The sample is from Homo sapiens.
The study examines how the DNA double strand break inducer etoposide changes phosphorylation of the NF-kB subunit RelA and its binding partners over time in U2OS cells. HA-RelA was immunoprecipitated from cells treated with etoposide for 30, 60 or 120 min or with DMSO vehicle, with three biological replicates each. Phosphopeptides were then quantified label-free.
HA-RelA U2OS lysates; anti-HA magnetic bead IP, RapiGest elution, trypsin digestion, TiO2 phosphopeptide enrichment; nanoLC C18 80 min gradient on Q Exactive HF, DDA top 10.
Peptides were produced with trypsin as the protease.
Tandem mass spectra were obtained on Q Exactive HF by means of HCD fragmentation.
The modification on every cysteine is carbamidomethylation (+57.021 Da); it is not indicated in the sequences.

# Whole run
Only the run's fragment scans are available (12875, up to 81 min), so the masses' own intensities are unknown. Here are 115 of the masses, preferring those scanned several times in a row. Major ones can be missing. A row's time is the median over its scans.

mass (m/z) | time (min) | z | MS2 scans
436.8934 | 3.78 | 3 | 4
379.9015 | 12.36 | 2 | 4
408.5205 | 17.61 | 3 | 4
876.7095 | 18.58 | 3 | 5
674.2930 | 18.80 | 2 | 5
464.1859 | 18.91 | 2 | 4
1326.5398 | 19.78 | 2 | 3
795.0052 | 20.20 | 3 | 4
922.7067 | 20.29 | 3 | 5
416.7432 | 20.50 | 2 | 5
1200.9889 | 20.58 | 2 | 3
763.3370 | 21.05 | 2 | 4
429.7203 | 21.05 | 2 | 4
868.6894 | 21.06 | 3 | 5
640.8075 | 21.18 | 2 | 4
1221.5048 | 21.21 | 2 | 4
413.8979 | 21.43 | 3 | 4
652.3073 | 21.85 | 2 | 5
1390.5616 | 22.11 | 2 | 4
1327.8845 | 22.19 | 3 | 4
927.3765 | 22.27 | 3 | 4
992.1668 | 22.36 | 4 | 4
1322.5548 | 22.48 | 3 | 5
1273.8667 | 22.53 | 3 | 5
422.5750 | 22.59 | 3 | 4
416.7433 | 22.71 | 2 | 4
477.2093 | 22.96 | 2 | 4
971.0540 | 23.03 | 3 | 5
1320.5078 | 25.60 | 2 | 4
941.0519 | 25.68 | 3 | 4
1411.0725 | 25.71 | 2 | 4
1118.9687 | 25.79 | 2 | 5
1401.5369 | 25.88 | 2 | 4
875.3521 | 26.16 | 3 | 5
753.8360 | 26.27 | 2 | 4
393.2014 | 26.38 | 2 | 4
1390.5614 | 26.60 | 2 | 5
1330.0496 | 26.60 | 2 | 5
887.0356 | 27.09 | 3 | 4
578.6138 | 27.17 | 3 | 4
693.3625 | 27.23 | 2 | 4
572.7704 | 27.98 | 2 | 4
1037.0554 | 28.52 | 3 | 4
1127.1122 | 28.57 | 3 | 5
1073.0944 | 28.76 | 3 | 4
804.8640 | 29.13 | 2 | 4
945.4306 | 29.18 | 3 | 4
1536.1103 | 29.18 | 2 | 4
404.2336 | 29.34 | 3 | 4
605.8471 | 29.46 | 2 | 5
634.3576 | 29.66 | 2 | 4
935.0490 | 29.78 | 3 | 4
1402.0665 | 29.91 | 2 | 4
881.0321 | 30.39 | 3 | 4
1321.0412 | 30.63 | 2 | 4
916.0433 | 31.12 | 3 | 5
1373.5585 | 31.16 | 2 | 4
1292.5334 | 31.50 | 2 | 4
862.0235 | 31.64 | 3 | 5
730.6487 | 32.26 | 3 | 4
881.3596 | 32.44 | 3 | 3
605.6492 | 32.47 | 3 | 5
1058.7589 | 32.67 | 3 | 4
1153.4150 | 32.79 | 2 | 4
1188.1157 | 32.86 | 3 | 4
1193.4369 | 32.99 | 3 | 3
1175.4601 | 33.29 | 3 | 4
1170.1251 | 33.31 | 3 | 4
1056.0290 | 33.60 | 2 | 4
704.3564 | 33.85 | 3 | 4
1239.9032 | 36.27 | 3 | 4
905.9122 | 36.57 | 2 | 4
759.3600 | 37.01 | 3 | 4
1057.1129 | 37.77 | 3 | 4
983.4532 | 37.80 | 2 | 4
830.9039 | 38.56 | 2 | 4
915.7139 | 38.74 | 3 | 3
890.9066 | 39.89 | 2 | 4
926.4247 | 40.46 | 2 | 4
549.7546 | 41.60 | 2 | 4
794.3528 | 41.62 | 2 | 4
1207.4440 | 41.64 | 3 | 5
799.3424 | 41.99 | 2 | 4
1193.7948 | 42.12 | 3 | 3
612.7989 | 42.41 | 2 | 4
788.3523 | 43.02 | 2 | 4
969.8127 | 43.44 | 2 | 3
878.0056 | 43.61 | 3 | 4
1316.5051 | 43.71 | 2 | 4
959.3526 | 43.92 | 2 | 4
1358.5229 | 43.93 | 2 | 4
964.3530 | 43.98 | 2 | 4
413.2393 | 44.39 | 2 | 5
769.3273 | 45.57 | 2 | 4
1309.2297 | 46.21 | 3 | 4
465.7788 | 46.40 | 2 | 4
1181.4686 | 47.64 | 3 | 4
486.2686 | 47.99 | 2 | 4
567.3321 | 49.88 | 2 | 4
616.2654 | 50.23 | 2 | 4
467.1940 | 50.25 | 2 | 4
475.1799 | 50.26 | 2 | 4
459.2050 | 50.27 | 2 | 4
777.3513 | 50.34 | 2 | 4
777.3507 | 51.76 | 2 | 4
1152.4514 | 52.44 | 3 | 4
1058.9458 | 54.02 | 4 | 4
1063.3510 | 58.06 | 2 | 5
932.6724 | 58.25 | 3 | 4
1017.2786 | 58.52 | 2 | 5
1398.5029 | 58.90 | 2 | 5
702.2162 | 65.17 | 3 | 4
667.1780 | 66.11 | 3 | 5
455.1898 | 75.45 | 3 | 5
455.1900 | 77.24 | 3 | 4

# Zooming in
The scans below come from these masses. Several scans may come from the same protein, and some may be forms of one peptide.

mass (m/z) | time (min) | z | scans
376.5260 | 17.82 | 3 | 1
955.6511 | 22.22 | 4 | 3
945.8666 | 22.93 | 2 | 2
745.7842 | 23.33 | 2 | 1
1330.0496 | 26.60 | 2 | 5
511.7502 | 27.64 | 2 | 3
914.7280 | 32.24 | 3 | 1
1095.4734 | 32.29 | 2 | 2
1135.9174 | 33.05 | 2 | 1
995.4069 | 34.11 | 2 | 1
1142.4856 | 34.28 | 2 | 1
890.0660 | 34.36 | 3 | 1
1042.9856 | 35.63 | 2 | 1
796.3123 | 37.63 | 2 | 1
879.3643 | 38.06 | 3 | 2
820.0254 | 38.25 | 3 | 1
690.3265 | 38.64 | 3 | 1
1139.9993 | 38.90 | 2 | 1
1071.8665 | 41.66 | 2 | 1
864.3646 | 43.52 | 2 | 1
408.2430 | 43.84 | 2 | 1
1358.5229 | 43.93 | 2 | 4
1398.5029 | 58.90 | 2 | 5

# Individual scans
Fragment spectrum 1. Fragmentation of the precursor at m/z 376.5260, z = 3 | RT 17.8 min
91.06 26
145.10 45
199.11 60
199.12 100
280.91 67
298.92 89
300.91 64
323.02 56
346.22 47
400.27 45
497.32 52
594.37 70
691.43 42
Fragment ions:
- y3, 400.27
- y4, 497.32
- y5, 594.37
- y6, 691.43
- y6++, 346.22
- a2, 145.10
Candidates:
  TAS[+79.9663]PPPPPKR (prob. 0.65)
  T[+79.9663]ASPPPPPKR (prob. 0.25)
Same sequence; the site is what is uncertain.
Source protein: Serine/arginine repetitive matrix protein 1 (SRRM1, Q8IYB3)

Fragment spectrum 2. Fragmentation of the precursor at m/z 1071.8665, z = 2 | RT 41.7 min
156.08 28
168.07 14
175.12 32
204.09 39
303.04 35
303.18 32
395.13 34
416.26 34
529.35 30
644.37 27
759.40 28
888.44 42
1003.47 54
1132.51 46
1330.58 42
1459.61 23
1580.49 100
Fragment ions:
- y1, 175.12
- y2, 303.18
- y3, 416.26
- y4, 529.35
- y5, 644.37
- y6, 759.40
- y7, 888.44
- y8, 1003.47
- y9, 1132.51
- y11-H3PO4, 1330.58
- y12-H3PO4, 1459.61
Candidates:
  TS[+79.9663]SDDES[+79.9663]EEDEDDLLQR (prob. 0.45)
  TSS[+79.9663]DDES[+79.9663]EEDEDDLLQR (prob. 0.40)
  T[+79.9663]SSDDES[+79.9663]EEDEDDLLQR (prob. 0.05)
Same sequence; the site is what is uncertain.
Source protein: U3 small nucleolar RNA-associated protein 18 homolog (UTP18, Q9Y5J1)

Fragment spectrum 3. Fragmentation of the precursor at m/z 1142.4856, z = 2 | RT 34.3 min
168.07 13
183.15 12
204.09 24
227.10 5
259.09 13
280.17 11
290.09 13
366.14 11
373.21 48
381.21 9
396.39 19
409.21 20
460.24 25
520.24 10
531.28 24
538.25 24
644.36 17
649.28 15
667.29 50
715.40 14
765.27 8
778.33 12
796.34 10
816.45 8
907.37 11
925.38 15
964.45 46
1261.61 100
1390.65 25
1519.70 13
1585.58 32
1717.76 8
Fragment ions:
- y3, 373.21
- y4, 460.24
- y5, 531.28
- y6, 644.36
- y7, 715.40
- y8, 816.45
- y12, 1261.61
- y13, 1390.65
- y14, 1519.70
- b2, 259.09
- b6, 765.27
- y16-H3PO4, 1717.76
- y18-H3PO4++, 964.45
- b5-H3PO4, 538.25
- b6-H3PO4, 667.29
- b7-H3PO4, 796.34
- b8-H3PO4, 925.38
- int(EP), 227.10
Candidates:
  EEPLS[+79.9663]EEEPCTSTAIASPEK (prob. 0.99)
Source protein: Nucleolar protein 58 (NOP58, Q9Y2X3)

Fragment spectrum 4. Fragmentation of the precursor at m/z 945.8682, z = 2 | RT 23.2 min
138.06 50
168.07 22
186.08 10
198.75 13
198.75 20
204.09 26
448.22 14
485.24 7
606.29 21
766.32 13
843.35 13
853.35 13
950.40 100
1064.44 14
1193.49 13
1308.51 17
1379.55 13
Fragment ions:
- y4, 448.22
- y6, 606.29
- y7, 766.32
- y8, 853.35
- y9, 950.40
- y10, 1064.44
- y11, 1193.49
- y12, 1308.51
- y13, 1379.55
- b6-H3PO4, 485.24
- b9-H3PO4, 843.35
Candidates:
  SLS[+79.9663]GSADENPSCGTGSER (prob. 0.45)
  S[+79.9663]LSGSADENPSCGTGSER (prob. 0.35)
  SLSGS[+79.9663]ADENPSCGTGSER (prob. 0.20)
Same sequence; the site is what is uncertain.
Source protein: EZH inhibitory protein (EZHIP, Q86X51)

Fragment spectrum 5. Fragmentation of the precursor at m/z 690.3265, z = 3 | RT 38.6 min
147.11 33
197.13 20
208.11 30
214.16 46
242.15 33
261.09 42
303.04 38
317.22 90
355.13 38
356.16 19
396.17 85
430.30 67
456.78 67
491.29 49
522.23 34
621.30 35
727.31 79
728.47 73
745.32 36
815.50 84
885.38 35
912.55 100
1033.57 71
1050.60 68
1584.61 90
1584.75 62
Fragment ions:
- y1, 147.11
- y3, 317.22
- y4, 430.30
- y7, 728.47
- y8, 815.50
- y9, 912.55
- y9++, 456.78
- b2, 242.15
- b6, 745.32
- y10-H3PO4++, 491.29
- b3-NH3, 356.16
- b6-H2O, 727.31
- b8-H2O, 885.38
- a2, 214.16
- int(ME), 261.09
Candidates:
  QLMEQDASSS[+79.9663]PSAQVIGLK (prob. 0.85)
  QLMEQDAS[+79.9663]SSPSAQVIGLK (prob. 0.05)
  QLMEQDASS[+79.9663]SPSAQVIGLK (prob. 0.05)
Same sequence; the site is what is uncertain.
Source protein: Oxysterol-binding protein-related protein 3 (OSBPL3, Q9H4L5)

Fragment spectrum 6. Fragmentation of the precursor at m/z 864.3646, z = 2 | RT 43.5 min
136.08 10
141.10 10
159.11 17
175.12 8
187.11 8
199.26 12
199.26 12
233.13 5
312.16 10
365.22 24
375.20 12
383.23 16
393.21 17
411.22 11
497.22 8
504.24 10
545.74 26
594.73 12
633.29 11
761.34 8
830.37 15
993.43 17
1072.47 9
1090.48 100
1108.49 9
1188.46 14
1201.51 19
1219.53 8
Fragment ions:
- y1, 175.12
- y3, 375.20
- y4, 504.24
- y5, 633.29
- y6, 761.34
- y9, 1188.46
- y9++, 594.73
- b3, 312.16
- b4, 411.22
- y7-H3PO4, 830.37
- y8-H3PO4, 993.43
- y8-H3PO4++, 497.22
- y9-H3PO4, 1090.48
- y9-H3PO4++, 545.74
- y10-H3PO4, 1219.53
- b4-H2O, 393.21
- a4, 383.23
- int(SV-CO), 159.11
- int(SV), 187.11
- imm Y, 136.08
Candidates:
  [-17.0265]-QLSVEPYS[+79.9663]QEEAER (prob. 0.99)
Source protein: Zinc finger protein 593 (ZNF593, O00488)

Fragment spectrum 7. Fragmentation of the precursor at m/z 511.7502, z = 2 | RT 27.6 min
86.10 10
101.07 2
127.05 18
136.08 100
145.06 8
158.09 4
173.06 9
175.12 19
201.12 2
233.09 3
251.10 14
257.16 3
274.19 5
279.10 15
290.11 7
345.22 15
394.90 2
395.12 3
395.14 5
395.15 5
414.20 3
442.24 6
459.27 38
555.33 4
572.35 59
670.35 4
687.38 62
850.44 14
Fragment ions:
- y1, 175.12
- y2, 274.19
- y3, 345.22
- y4, 459.27
- y5, 572.35
- y6, 687.38
- y7, 850.44
- b2, 173.06
- y1-NH3, 158.09
- y2-NH3, 257.16
- y4-NH3, 442.24
- y5-NH3, 555.33
- y6-NH3, 670.35
- a2, 145.06
- int(DY-CO), 251.10
- int(DY), 279.10
- int(DLNA), 414.20
- imm L/I, 86.10
- imm Y, 136.08
Candidates:
  GDYDLNAVR (prob. 0.99)
Source protein: Transcription factor p65 (RELA, Q04206)

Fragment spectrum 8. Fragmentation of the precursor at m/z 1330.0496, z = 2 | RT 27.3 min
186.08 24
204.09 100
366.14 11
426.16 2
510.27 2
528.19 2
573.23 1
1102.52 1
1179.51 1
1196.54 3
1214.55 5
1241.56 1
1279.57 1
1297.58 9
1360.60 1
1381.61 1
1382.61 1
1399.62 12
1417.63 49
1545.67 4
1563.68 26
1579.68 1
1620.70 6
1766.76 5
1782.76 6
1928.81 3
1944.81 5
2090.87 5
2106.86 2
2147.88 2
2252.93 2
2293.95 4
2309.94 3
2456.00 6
Fragment ions: none made
Candidates: unidentified

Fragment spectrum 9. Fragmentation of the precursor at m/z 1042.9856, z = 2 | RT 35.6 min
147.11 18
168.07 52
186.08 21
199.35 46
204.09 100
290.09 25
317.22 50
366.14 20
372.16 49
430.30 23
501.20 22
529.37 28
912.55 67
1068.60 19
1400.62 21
Compared with scan 5, this peptide measures about 16.00 Da heavier. Shared peaks include that scan's y1, y3, y4 and y9.
Fragment ions:
- y1, 147.11
- y3, 317.22
- y4, 430.30
- y5, 529.37
- y9, 912.55
- y11-H3PO4, 1068.60
- b3-NH3, 372.16
- b4-NH3, 501.20
Candidates:
  QLM[+15.9949]EQDASSS[+79.9663]PSAQVIGLK (prob. 0.75)
  QLM[+15.9949]EQDASS[+79.9663]SPSAQVIGLK (prob. 0.10)
Same sequence; the site is what is uncertain.
Source protein: Oxysterol-binding protein-related protein 3 (OSBPL3, Q9H4L5)

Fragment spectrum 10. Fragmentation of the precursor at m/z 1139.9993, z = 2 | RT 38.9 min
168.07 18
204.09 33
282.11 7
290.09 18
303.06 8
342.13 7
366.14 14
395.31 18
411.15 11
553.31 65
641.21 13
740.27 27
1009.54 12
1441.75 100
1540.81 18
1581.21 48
Fragment ions:
- y5, 553.31
- y9, 1009.54
- y13, 1441.75
- y14, 1540.81
- b6-H3PO4, 641.21
- b7-H3PO4, 740.27
- int(PDE), 342.13
Candidates:
  DDS[+79.9663]PDEVPSTFTVQQPPPSR (prob. 0.60)
Source protein: Chimeric ERCC6-PGBD3 protein (ERCC6, P0DP91) (or a close relative), if the peptide is right

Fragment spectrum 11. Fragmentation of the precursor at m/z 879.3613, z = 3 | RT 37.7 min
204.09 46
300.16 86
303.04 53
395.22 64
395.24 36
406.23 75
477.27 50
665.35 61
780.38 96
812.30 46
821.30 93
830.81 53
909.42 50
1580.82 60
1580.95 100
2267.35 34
Fragment ions:
- y4, 406.23
- y5, 477.27
- y7, 665.35
- y8, 780.38
- y9, 909.42
- b3, 300.16
Candidates:
  ALDISLS[+79.9663]SGEEDEGDEEDSTAGTTK (prob. 0.35)
  ALDIS[+79.9663]LSSGEEDEGDEEDSTAGTTK (prob. 0.25)
  ALDISLSS[+79.9663]GEEDEGDEEDSTAGTTK (prob. 0.25)
Same sequence; the site is what is uncertain.
Source protein: pre-rRNA 2'-O-ribose RNA methyltransferase FTSJ3 (FTSJ3, Q8IY81)

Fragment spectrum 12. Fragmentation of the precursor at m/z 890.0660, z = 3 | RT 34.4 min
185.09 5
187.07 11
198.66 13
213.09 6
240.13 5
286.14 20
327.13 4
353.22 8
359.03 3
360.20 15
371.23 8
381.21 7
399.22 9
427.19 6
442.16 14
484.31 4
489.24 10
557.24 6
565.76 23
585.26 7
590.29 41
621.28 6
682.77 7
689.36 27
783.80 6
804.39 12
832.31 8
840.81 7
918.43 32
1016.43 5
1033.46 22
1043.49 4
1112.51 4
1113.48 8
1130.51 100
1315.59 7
Fragment ions:
- y3, 360.20
- y4, 489.24
- y5, 590.29
- y6, 689.36
- y7, 804.39
- y8, 918.43
- y9, 1033.46
- y10, 1130.51
- y10++, 565.76
- y12, 1315.59
- b2, 187.07
- b3, 286.14
- b4, 399.22
- y9-NH3, 1016.43
- y10-H2O, 1112.51
- y10-NH3, 1113.48
- y10-NH3++, 557.24
- b4-H2O, 381.21
- a4, 371.23
- int(PD-CO), 185.09
- int(PD), 213.09
- int(PDN), 327.13
- int(PDND), 442.16
Candidates:
  EGVILTNES[+79.9663]AASTGQPDNDVTEGQR (prob. 0.35)
  EGVILTNESAAS[+79.9663]TGQPDNDVTEGQR (prob. 0.30)
  EGVILT[+79.9663]NESAASTGQPDNDVTEGQR (prob. 0.20)
  EGVILTNESAAST[+79.9663]GQPDNDVTEGQR (prob. 0.10)
Same sequence; the site is what is uncertain.
Source protein: RNA cytosine C(5)-methyltransferase NSUN2 (NSUN2, Q08J23)

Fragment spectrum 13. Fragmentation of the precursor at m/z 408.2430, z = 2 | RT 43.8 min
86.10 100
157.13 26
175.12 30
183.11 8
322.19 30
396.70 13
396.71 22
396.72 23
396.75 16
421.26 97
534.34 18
Fragment ions:
- y1, 175.12
- y2, 322.19
- y3, 421.26
- y4, 534.34
- a2, 183.11
- imm L/I, 86.10
Candidates:
  [-17.0265]-QVAIVFR (prob. 0.99)
Source protein: Transcription factor p65 (RELA, Q04206)

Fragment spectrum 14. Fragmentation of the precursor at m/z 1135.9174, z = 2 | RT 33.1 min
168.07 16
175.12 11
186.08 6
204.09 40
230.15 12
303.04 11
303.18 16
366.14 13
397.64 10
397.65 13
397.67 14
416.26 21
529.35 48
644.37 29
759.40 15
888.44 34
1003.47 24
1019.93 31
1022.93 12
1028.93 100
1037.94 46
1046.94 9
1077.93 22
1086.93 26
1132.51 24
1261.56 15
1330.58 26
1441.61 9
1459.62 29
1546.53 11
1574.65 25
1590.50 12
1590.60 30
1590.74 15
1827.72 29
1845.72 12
Fragment ions:
- y1, 175.12
- y2, 303.18
- y3, 416.26
- y4, 529.35
- y5, 644.37
- y6, 759.40
- y7, 888.44
- y8, 1003.47
- y9, 1132.51
- y10, 1261.56
- b2, 230.15
- y11-H3PO4, 1330.58
- y12-H3PO4, 1459.62
- y13-H3PO4, 1574.65
- parent-H3PO4++, 1086.93
Candidates:
  KTS[+79.9663]SDDES[+79.9663]EEDEDDLLQR (prob. 0.55)
  KTSS[+79.9663]DDES[+79.9663]EEDEDDLLQR (prob. 0.35)
  KT[+79.9663]SSDDES[+79.9663]EEDEDDLLQR (prob. 0.05)
Same sequence; the site is what is uncertain.
Source protein: U3 small nucleolar RNA-associated protein 18 homolog (UTP18, Q9Y5J1)

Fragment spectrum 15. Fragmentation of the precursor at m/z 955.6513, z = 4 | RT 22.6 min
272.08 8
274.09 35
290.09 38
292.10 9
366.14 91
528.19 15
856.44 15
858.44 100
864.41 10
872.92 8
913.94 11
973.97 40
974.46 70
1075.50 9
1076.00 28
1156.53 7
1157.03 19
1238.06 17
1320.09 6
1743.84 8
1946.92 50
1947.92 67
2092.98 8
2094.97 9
Fragment ions: none made
Candidates: no reliable match

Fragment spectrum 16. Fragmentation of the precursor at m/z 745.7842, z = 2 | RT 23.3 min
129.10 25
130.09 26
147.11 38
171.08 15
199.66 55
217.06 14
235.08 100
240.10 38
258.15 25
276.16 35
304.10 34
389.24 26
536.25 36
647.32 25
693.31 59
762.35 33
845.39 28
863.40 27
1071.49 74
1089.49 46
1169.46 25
Fragment ions:
- y1, 147.11
- y2, 276.16
- y3, 389.24
- y5, 647.32
- y6, 762.35
- y9, 1169.46
- b2, 235.08
- y1-H2O, 129.10
- y1-NH3, 130.09
- y2-H2O, 258.15
- y7-H3PO4, 845.39
- y9-H3PO4, 1071.49
- y9-H3PO4++, 536.25
- b2-CH4SO, 171.08
- b2-H2O, 217.06
- b3-H2O, 304.10
Candidates:
  M[+15.9949]SSPET[+79.9663]DEEIEK (prob. 0.60)
  M[+15.9949]SS[+79.9663]PETDEEIEK (prob. 0.35)
Same sequence; the site is what is uncertain.
Source protein: BRCA1-A complex subunit Abraxas 1 (ABRAXAS1, Q6UWZ7)

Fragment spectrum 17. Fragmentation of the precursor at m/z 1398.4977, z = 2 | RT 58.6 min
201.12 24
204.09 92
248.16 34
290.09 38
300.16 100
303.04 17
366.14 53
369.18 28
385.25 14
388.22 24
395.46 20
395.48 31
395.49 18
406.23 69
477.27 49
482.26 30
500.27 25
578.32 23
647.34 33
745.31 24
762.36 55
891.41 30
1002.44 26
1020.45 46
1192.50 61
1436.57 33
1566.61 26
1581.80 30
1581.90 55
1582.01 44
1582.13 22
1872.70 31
Fragment ions:
- y2, 248.16
- y4, 406.23
- y5, 477.27
- y6, 578.32
- y7, 745.31
- b3, 300.16
- b5, 500.27
- y4-H2O, 388.22
- y7-H3PO4, 647.34
- y8-H3PO4, 762.36
- y9-H3PO4, 891.41
- y10-H3PO4, 1020.45
- y12-H3PO4, 1192.50
- y14-H3PO4, 1436.57
- b5-H2O, 482.26
- int(IS), 201.12
Candidates:
  ALDISLS[+79.9663]S[+79.9663]GEEDEGDEEDS[+79.9663]TAGTTK (prob. 0.85)
  ALDIS[+79.9663]LS[+79.9663]SGEEDEGDEEDS[+79.9663]TAGTTK (prob. 0.05)
Same sequence; the site is what is uncertain.
Source protein: pre-rRNA 2'-O-ribose RNA methyltransferase FTSJ3 (FTSJ3, Q8IY81)

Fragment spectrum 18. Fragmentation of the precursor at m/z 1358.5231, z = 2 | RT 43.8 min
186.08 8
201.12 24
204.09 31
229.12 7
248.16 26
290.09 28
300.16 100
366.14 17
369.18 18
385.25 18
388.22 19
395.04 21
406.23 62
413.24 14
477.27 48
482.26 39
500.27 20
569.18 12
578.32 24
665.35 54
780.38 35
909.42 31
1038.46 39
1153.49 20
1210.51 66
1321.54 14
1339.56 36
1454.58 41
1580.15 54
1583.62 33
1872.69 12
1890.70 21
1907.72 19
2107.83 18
Relative to scan 17, the neutral mass is about 79.95 Da lighter. Shared peaks include scan 17's b3, b5, y2, y4, y5 and y6.
Fragment ions:
- y2, 248.16
- y4, 406.23
- y5, 477.27
- y6, 578.32
- y7, 665.35
- y8, 780.38
- y9, 909.42
- y10, 1038.46
- y11, 1153.49
- y12, 1210.51
- y13, 1339.56
- y14, 1454.58
- y15, 1583.62
- b3, 300.16
- b4, 413.24
- b5, 500.27
- y4-H2O, 388.22
- y13-H2O, 1321.54
- b5-H2O, 482.26
- a4, 385.25
- int(IS), 201.12
- int(LD), 229.12
Candidates:
  ALDISLS[+79.9663]S[+79.9663]GEEDEGDEEDSTAGTTK (prob. 0.90)
Source protein: pre-rRNA 2'-O-ribose RNA methyltransferase FTSJ3 (FTSJ3, Q8IY81)

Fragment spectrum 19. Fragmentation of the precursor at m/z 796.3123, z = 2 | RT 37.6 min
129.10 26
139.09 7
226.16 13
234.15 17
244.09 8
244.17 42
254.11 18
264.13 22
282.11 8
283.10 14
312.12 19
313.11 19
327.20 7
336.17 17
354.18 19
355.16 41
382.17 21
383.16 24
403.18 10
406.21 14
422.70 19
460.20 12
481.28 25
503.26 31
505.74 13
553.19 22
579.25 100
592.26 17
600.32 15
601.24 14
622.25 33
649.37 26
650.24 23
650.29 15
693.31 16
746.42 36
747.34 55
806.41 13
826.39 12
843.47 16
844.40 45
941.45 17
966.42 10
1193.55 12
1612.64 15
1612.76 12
Fragment ions:
- y2, 244.17
- y5, 579.25
- y6, 650.29
- y7, 747.34
- y8, 844.40
- y8++, 422.70
- y9, 941.45
- b3, 312.12
- y1-H2O, 129.10
- y2-H2O, 226.16
- y3-H3PO4, 327.20
- y5-H3PO4, 481.28
- y7-H3PO4, 649.37
- y8-H3PO4, 746.42
- y8-H2O, 826.39
- y9-H3PO4, 843.47
- y10-H3PO4++, 505.74
- b6-H3PO4, 553.19
- b7-H3PO4, 650.24
- int(AGD), 244.09
- int(PPAPGT[+79.9663]), 601.24
Candidates:
  [-17.0265]-QEAGDS[+79.9663]PPPAPGT[+79.9663]PK (prob. 0.99)
Source protein: Transcription initiation factor TFIID subunit 6 (TAF6, P49848)

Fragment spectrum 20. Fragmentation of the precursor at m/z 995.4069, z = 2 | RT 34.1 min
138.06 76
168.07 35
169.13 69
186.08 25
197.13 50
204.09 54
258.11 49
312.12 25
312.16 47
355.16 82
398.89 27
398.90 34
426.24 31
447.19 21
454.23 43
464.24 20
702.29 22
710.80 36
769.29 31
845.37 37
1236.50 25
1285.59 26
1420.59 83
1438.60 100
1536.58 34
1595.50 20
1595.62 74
Fragment ions:
- y4, 464.24
- y13, 1536.58
- b3, 258.11
- b4, 355.16
- b5, 454.23
- y13-H3PO4, 1438.60
- a5, 426.24
- int(DPV), 312.16
- int(PSFD), 447.19
Candidates:
  AADPVPSFDESS[+79.9663]QDTSEK (prob. 0.25)
  AADPVPSFDES[+79.9663]SQDTSEK (prob. 0.25)
  AADPVPS[+79.9663]FDESSQDTSEK (prob. 0.05)
Same sequence; the site is what is uncertain.
Source protein: ATPase family AAA domain-containing protein 5 (ATAD5, Q96QE3), if the peptide is right

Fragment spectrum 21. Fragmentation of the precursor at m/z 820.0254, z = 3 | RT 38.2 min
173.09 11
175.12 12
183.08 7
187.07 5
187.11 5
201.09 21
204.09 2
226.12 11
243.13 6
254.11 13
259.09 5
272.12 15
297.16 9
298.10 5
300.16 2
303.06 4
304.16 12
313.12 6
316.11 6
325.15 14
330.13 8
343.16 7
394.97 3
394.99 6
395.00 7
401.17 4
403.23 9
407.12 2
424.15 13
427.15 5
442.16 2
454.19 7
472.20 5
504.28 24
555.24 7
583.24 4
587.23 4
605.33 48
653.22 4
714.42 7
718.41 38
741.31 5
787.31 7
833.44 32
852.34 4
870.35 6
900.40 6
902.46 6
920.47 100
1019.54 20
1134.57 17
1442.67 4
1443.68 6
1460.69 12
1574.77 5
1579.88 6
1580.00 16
Fragment ions:
- y1, 175.12
- y2, 304.16
- y3, 403.23
- y4, 504.28
- y5, 605.33
- y6, 718.41
- y7, 833.44
- y8, 920.47
- y9, 1019.54
- y10, 1134.57
- b2, 201.09
- b3, 272.12
- b4, 343.16
- b5, 472.20
- b8, 787.31
- b9, 900.40
- y8-H2O, 902.46
- y13-H3PO4, 1460.69
- b2-H2O, 183.08
- b3-H2O, 254.11
- b4-H2O, 325.15
- b5-H2O, 454.19
- b6-H2O, 583.24
- a2, 173.09
- int(EG), 187.07
- int(VS), 187.11
- int(EL), 243.13
- int(EE), 259.09
- int(EEG-H2O), 298.10
- int(GEL), 300.16
- int(EEG), 316.11
- int(AEE), 330.13
- int(AAEE), 401.17
Candidates:
  EAAAEEGELES[+79.9663]QDVSDLTTVER (prob. 0.99)
Source protein: Transcription initiation factor TFIID subunit 11 (TAF11, Q15544)

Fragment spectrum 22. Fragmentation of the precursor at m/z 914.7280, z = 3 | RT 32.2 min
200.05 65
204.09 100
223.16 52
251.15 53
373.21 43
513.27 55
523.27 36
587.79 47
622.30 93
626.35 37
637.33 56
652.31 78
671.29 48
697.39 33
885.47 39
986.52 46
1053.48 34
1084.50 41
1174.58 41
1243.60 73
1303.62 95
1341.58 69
Fragment ions:
- y3, 373.21
- y10, 1084.50
- y12, 1341.58
- y12++, 671.29
- b2, 251.15
- b5, 637.33
- y5-H3PO4, 513.27
- y6-H3PO4, 626.35
- y7-H3PO4, 697.39
- y9-H3PO4, 885.47
- y10-H3PO4, 986.52
- y12-H3PO4, 1243.60
- y12-H3PO4++, 622.30
- b9-H3PO4++, 523.27
- b10-H3PO4, 1174.58
- b10-H3PO4++, 587.79
- b11-H3PO4, 1303.62
- b11-H3PO4++, 652.31
- a2, 223.16
Candidates:
  HIKEEPLS[+79.9663]EEEPCTSTAIAS[+79.9663]PEK (prob. 0.99)
Source protein: Nucleolar protein 58 (NOP58, Q9Y2X3)

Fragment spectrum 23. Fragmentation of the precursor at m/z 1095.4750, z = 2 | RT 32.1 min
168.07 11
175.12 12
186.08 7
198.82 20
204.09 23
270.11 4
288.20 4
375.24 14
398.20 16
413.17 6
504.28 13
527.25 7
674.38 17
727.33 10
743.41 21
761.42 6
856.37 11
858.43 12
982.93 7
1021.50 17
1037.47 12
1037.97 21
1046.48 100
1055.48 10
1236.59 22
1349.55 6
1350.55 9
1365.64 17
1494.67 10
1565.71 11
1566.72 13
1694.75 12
Fragment ions:
- y1, 175.12
- y2, 288.20
- y3, 375.24
- y4, 504.28
- y6, 674.38
- b4, 398.20
- b5, 527.25
- b7, 727.33
- b8, 856.37
- b12, 1349.55
- y7-H3PO4, 743.41
- y8-H3PO4, 858.43
- y9-H3PO4, 1021.50
- y11-H3PO4, 1236.59
- y12-H3PO4, 1365.64
- y13-H3PO4, 1494.67
- y14-H3PO4, 1565.71
- y15-H3PO4, 1694.75
- parent-H3PO4++, 1046.48
- int(GPD), 270.11
- int(PDEA), 413.17
- b12 isotope, 1350.55
- y14-H3PO4 isotope, 1566.72
Candidates:
  KGPDEAEESQYDS[+79.9663]GIESLR (prob. 0.90)
Source protein: NF-kappa-B inhibitor epsilon (NFKBIE, O00221)

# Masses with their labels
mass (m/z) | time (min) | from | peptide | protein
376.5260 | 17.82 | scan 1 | TAS[+79.9663]PPPPPKR (site uncertain) | SRRM1
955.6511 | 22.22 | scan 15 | unknown | -
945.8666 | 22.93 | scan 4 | SLS[+79.9663]GSADENPSCGTGSER (site uncertain) | EZHIP
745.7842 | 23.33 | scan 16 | M[+15.9949]SSPET[+79.9663]DEEIEK (site uncertain) | ABRAXAS1
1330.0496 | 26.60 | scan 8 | unknown | -
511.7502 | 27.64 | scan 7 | GDYDLNAVR | RELA
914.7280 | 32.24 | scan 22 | HIKEEPLS[+79.9663]EEEPCTSTAIAS[+79.9663]PEK | NOP58
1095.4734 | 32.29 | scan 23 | KGPDEAEESQYDS[+79.9663]GIESLR | NFKBIE
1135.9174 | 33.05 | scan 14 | KTS[+79.9663]SDDES[+79.9663]EEDEDDLLQR (site uncertain) | UTP18
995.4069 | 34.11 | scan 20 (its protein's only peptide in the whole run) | AADPVPSFDESS[+79.9663]QDTSEK (only a guess) | ATAD5, if the peptide is right (rests on one peptide)
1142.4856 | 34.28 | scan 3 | EEPLS[+79.9663]EEEPCTSTAIASPEK | NOP58
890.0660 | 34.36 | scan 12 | EGVILTNES[+79.9663]AASTGQPDNDVTEGQR (site uncertain) | NSUN2
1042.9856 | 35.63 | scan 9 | QLM[+15.9949]EQDASSS[+79.9663]PSAQVIGLK (site uncertain) | OSBPL3
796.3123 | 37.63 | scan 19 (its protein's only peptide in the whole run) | [-17.0265]-QEAGDS[+79.9663]PPPAPGT[+79.9663]PK | TAF6 (rests on one peptide)
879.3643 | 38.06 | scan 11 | ALDISLS[+79.9663]SGEEDEGDEEDSTAGTTK (site uncertain) | FTSJ3
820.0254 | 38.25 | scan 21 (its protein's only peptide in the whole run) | EAAAEEGELES[+79.9663]QDVSDLTTVER | TAF11 (rests on one peptide)
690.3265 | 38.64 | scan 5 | QLMEQDASSS[+79.9663]PSAQVIGLK (site uncertain) | OSBPL3
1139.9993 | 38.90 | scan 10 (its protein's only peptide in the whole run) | DDS[+79.9663]PDEVPSTFTVQQPPPSR (uncertain) | ERCC6 (or a close relative), if the peptide is right (rests on one peptide)
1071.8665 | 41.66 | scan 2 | TS[+79.9663]SDDES[+79.9663]EEDEDDLLQR (site uncertain) | UTP18
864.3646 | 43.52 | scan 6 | [-17.0265]-QLSVEPYS[+79.9663]QEEAER | ZNF593
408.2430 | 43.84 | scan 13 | [-17.0265]-QVAIVFR | RELA
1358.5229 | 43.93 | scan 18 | ALDISLS[+79.9663]S[+79.9663]GEEDEGDEEDSTAGTTK | FTSJ3
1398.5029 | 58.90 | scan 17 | ALDISLS[+79.9663]S[+79.9663]GEEDEGDEEDS[+79.9663]TAGTTK (site uncertain) | FTSJ3

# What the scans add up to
- Scans 2 and 14: 2 peptides of U3 small nucleolar RNA-associated protein 18 homolog (UTP18, Q9Y5J1). These scans cover residues 203-220 of its 556 residues.
- Scans 3 and 22: 2 peptides of Nucleolar protein 58 (NOP58, Q9Y2X3). These scans cover residues 495-517 of its 529 residues.
- Scans 7 and 13: 2 peptides of Transcription factor p65 (RELA, Q04206). These scans cover residues 150-158 and 247-253 of its 551 residues.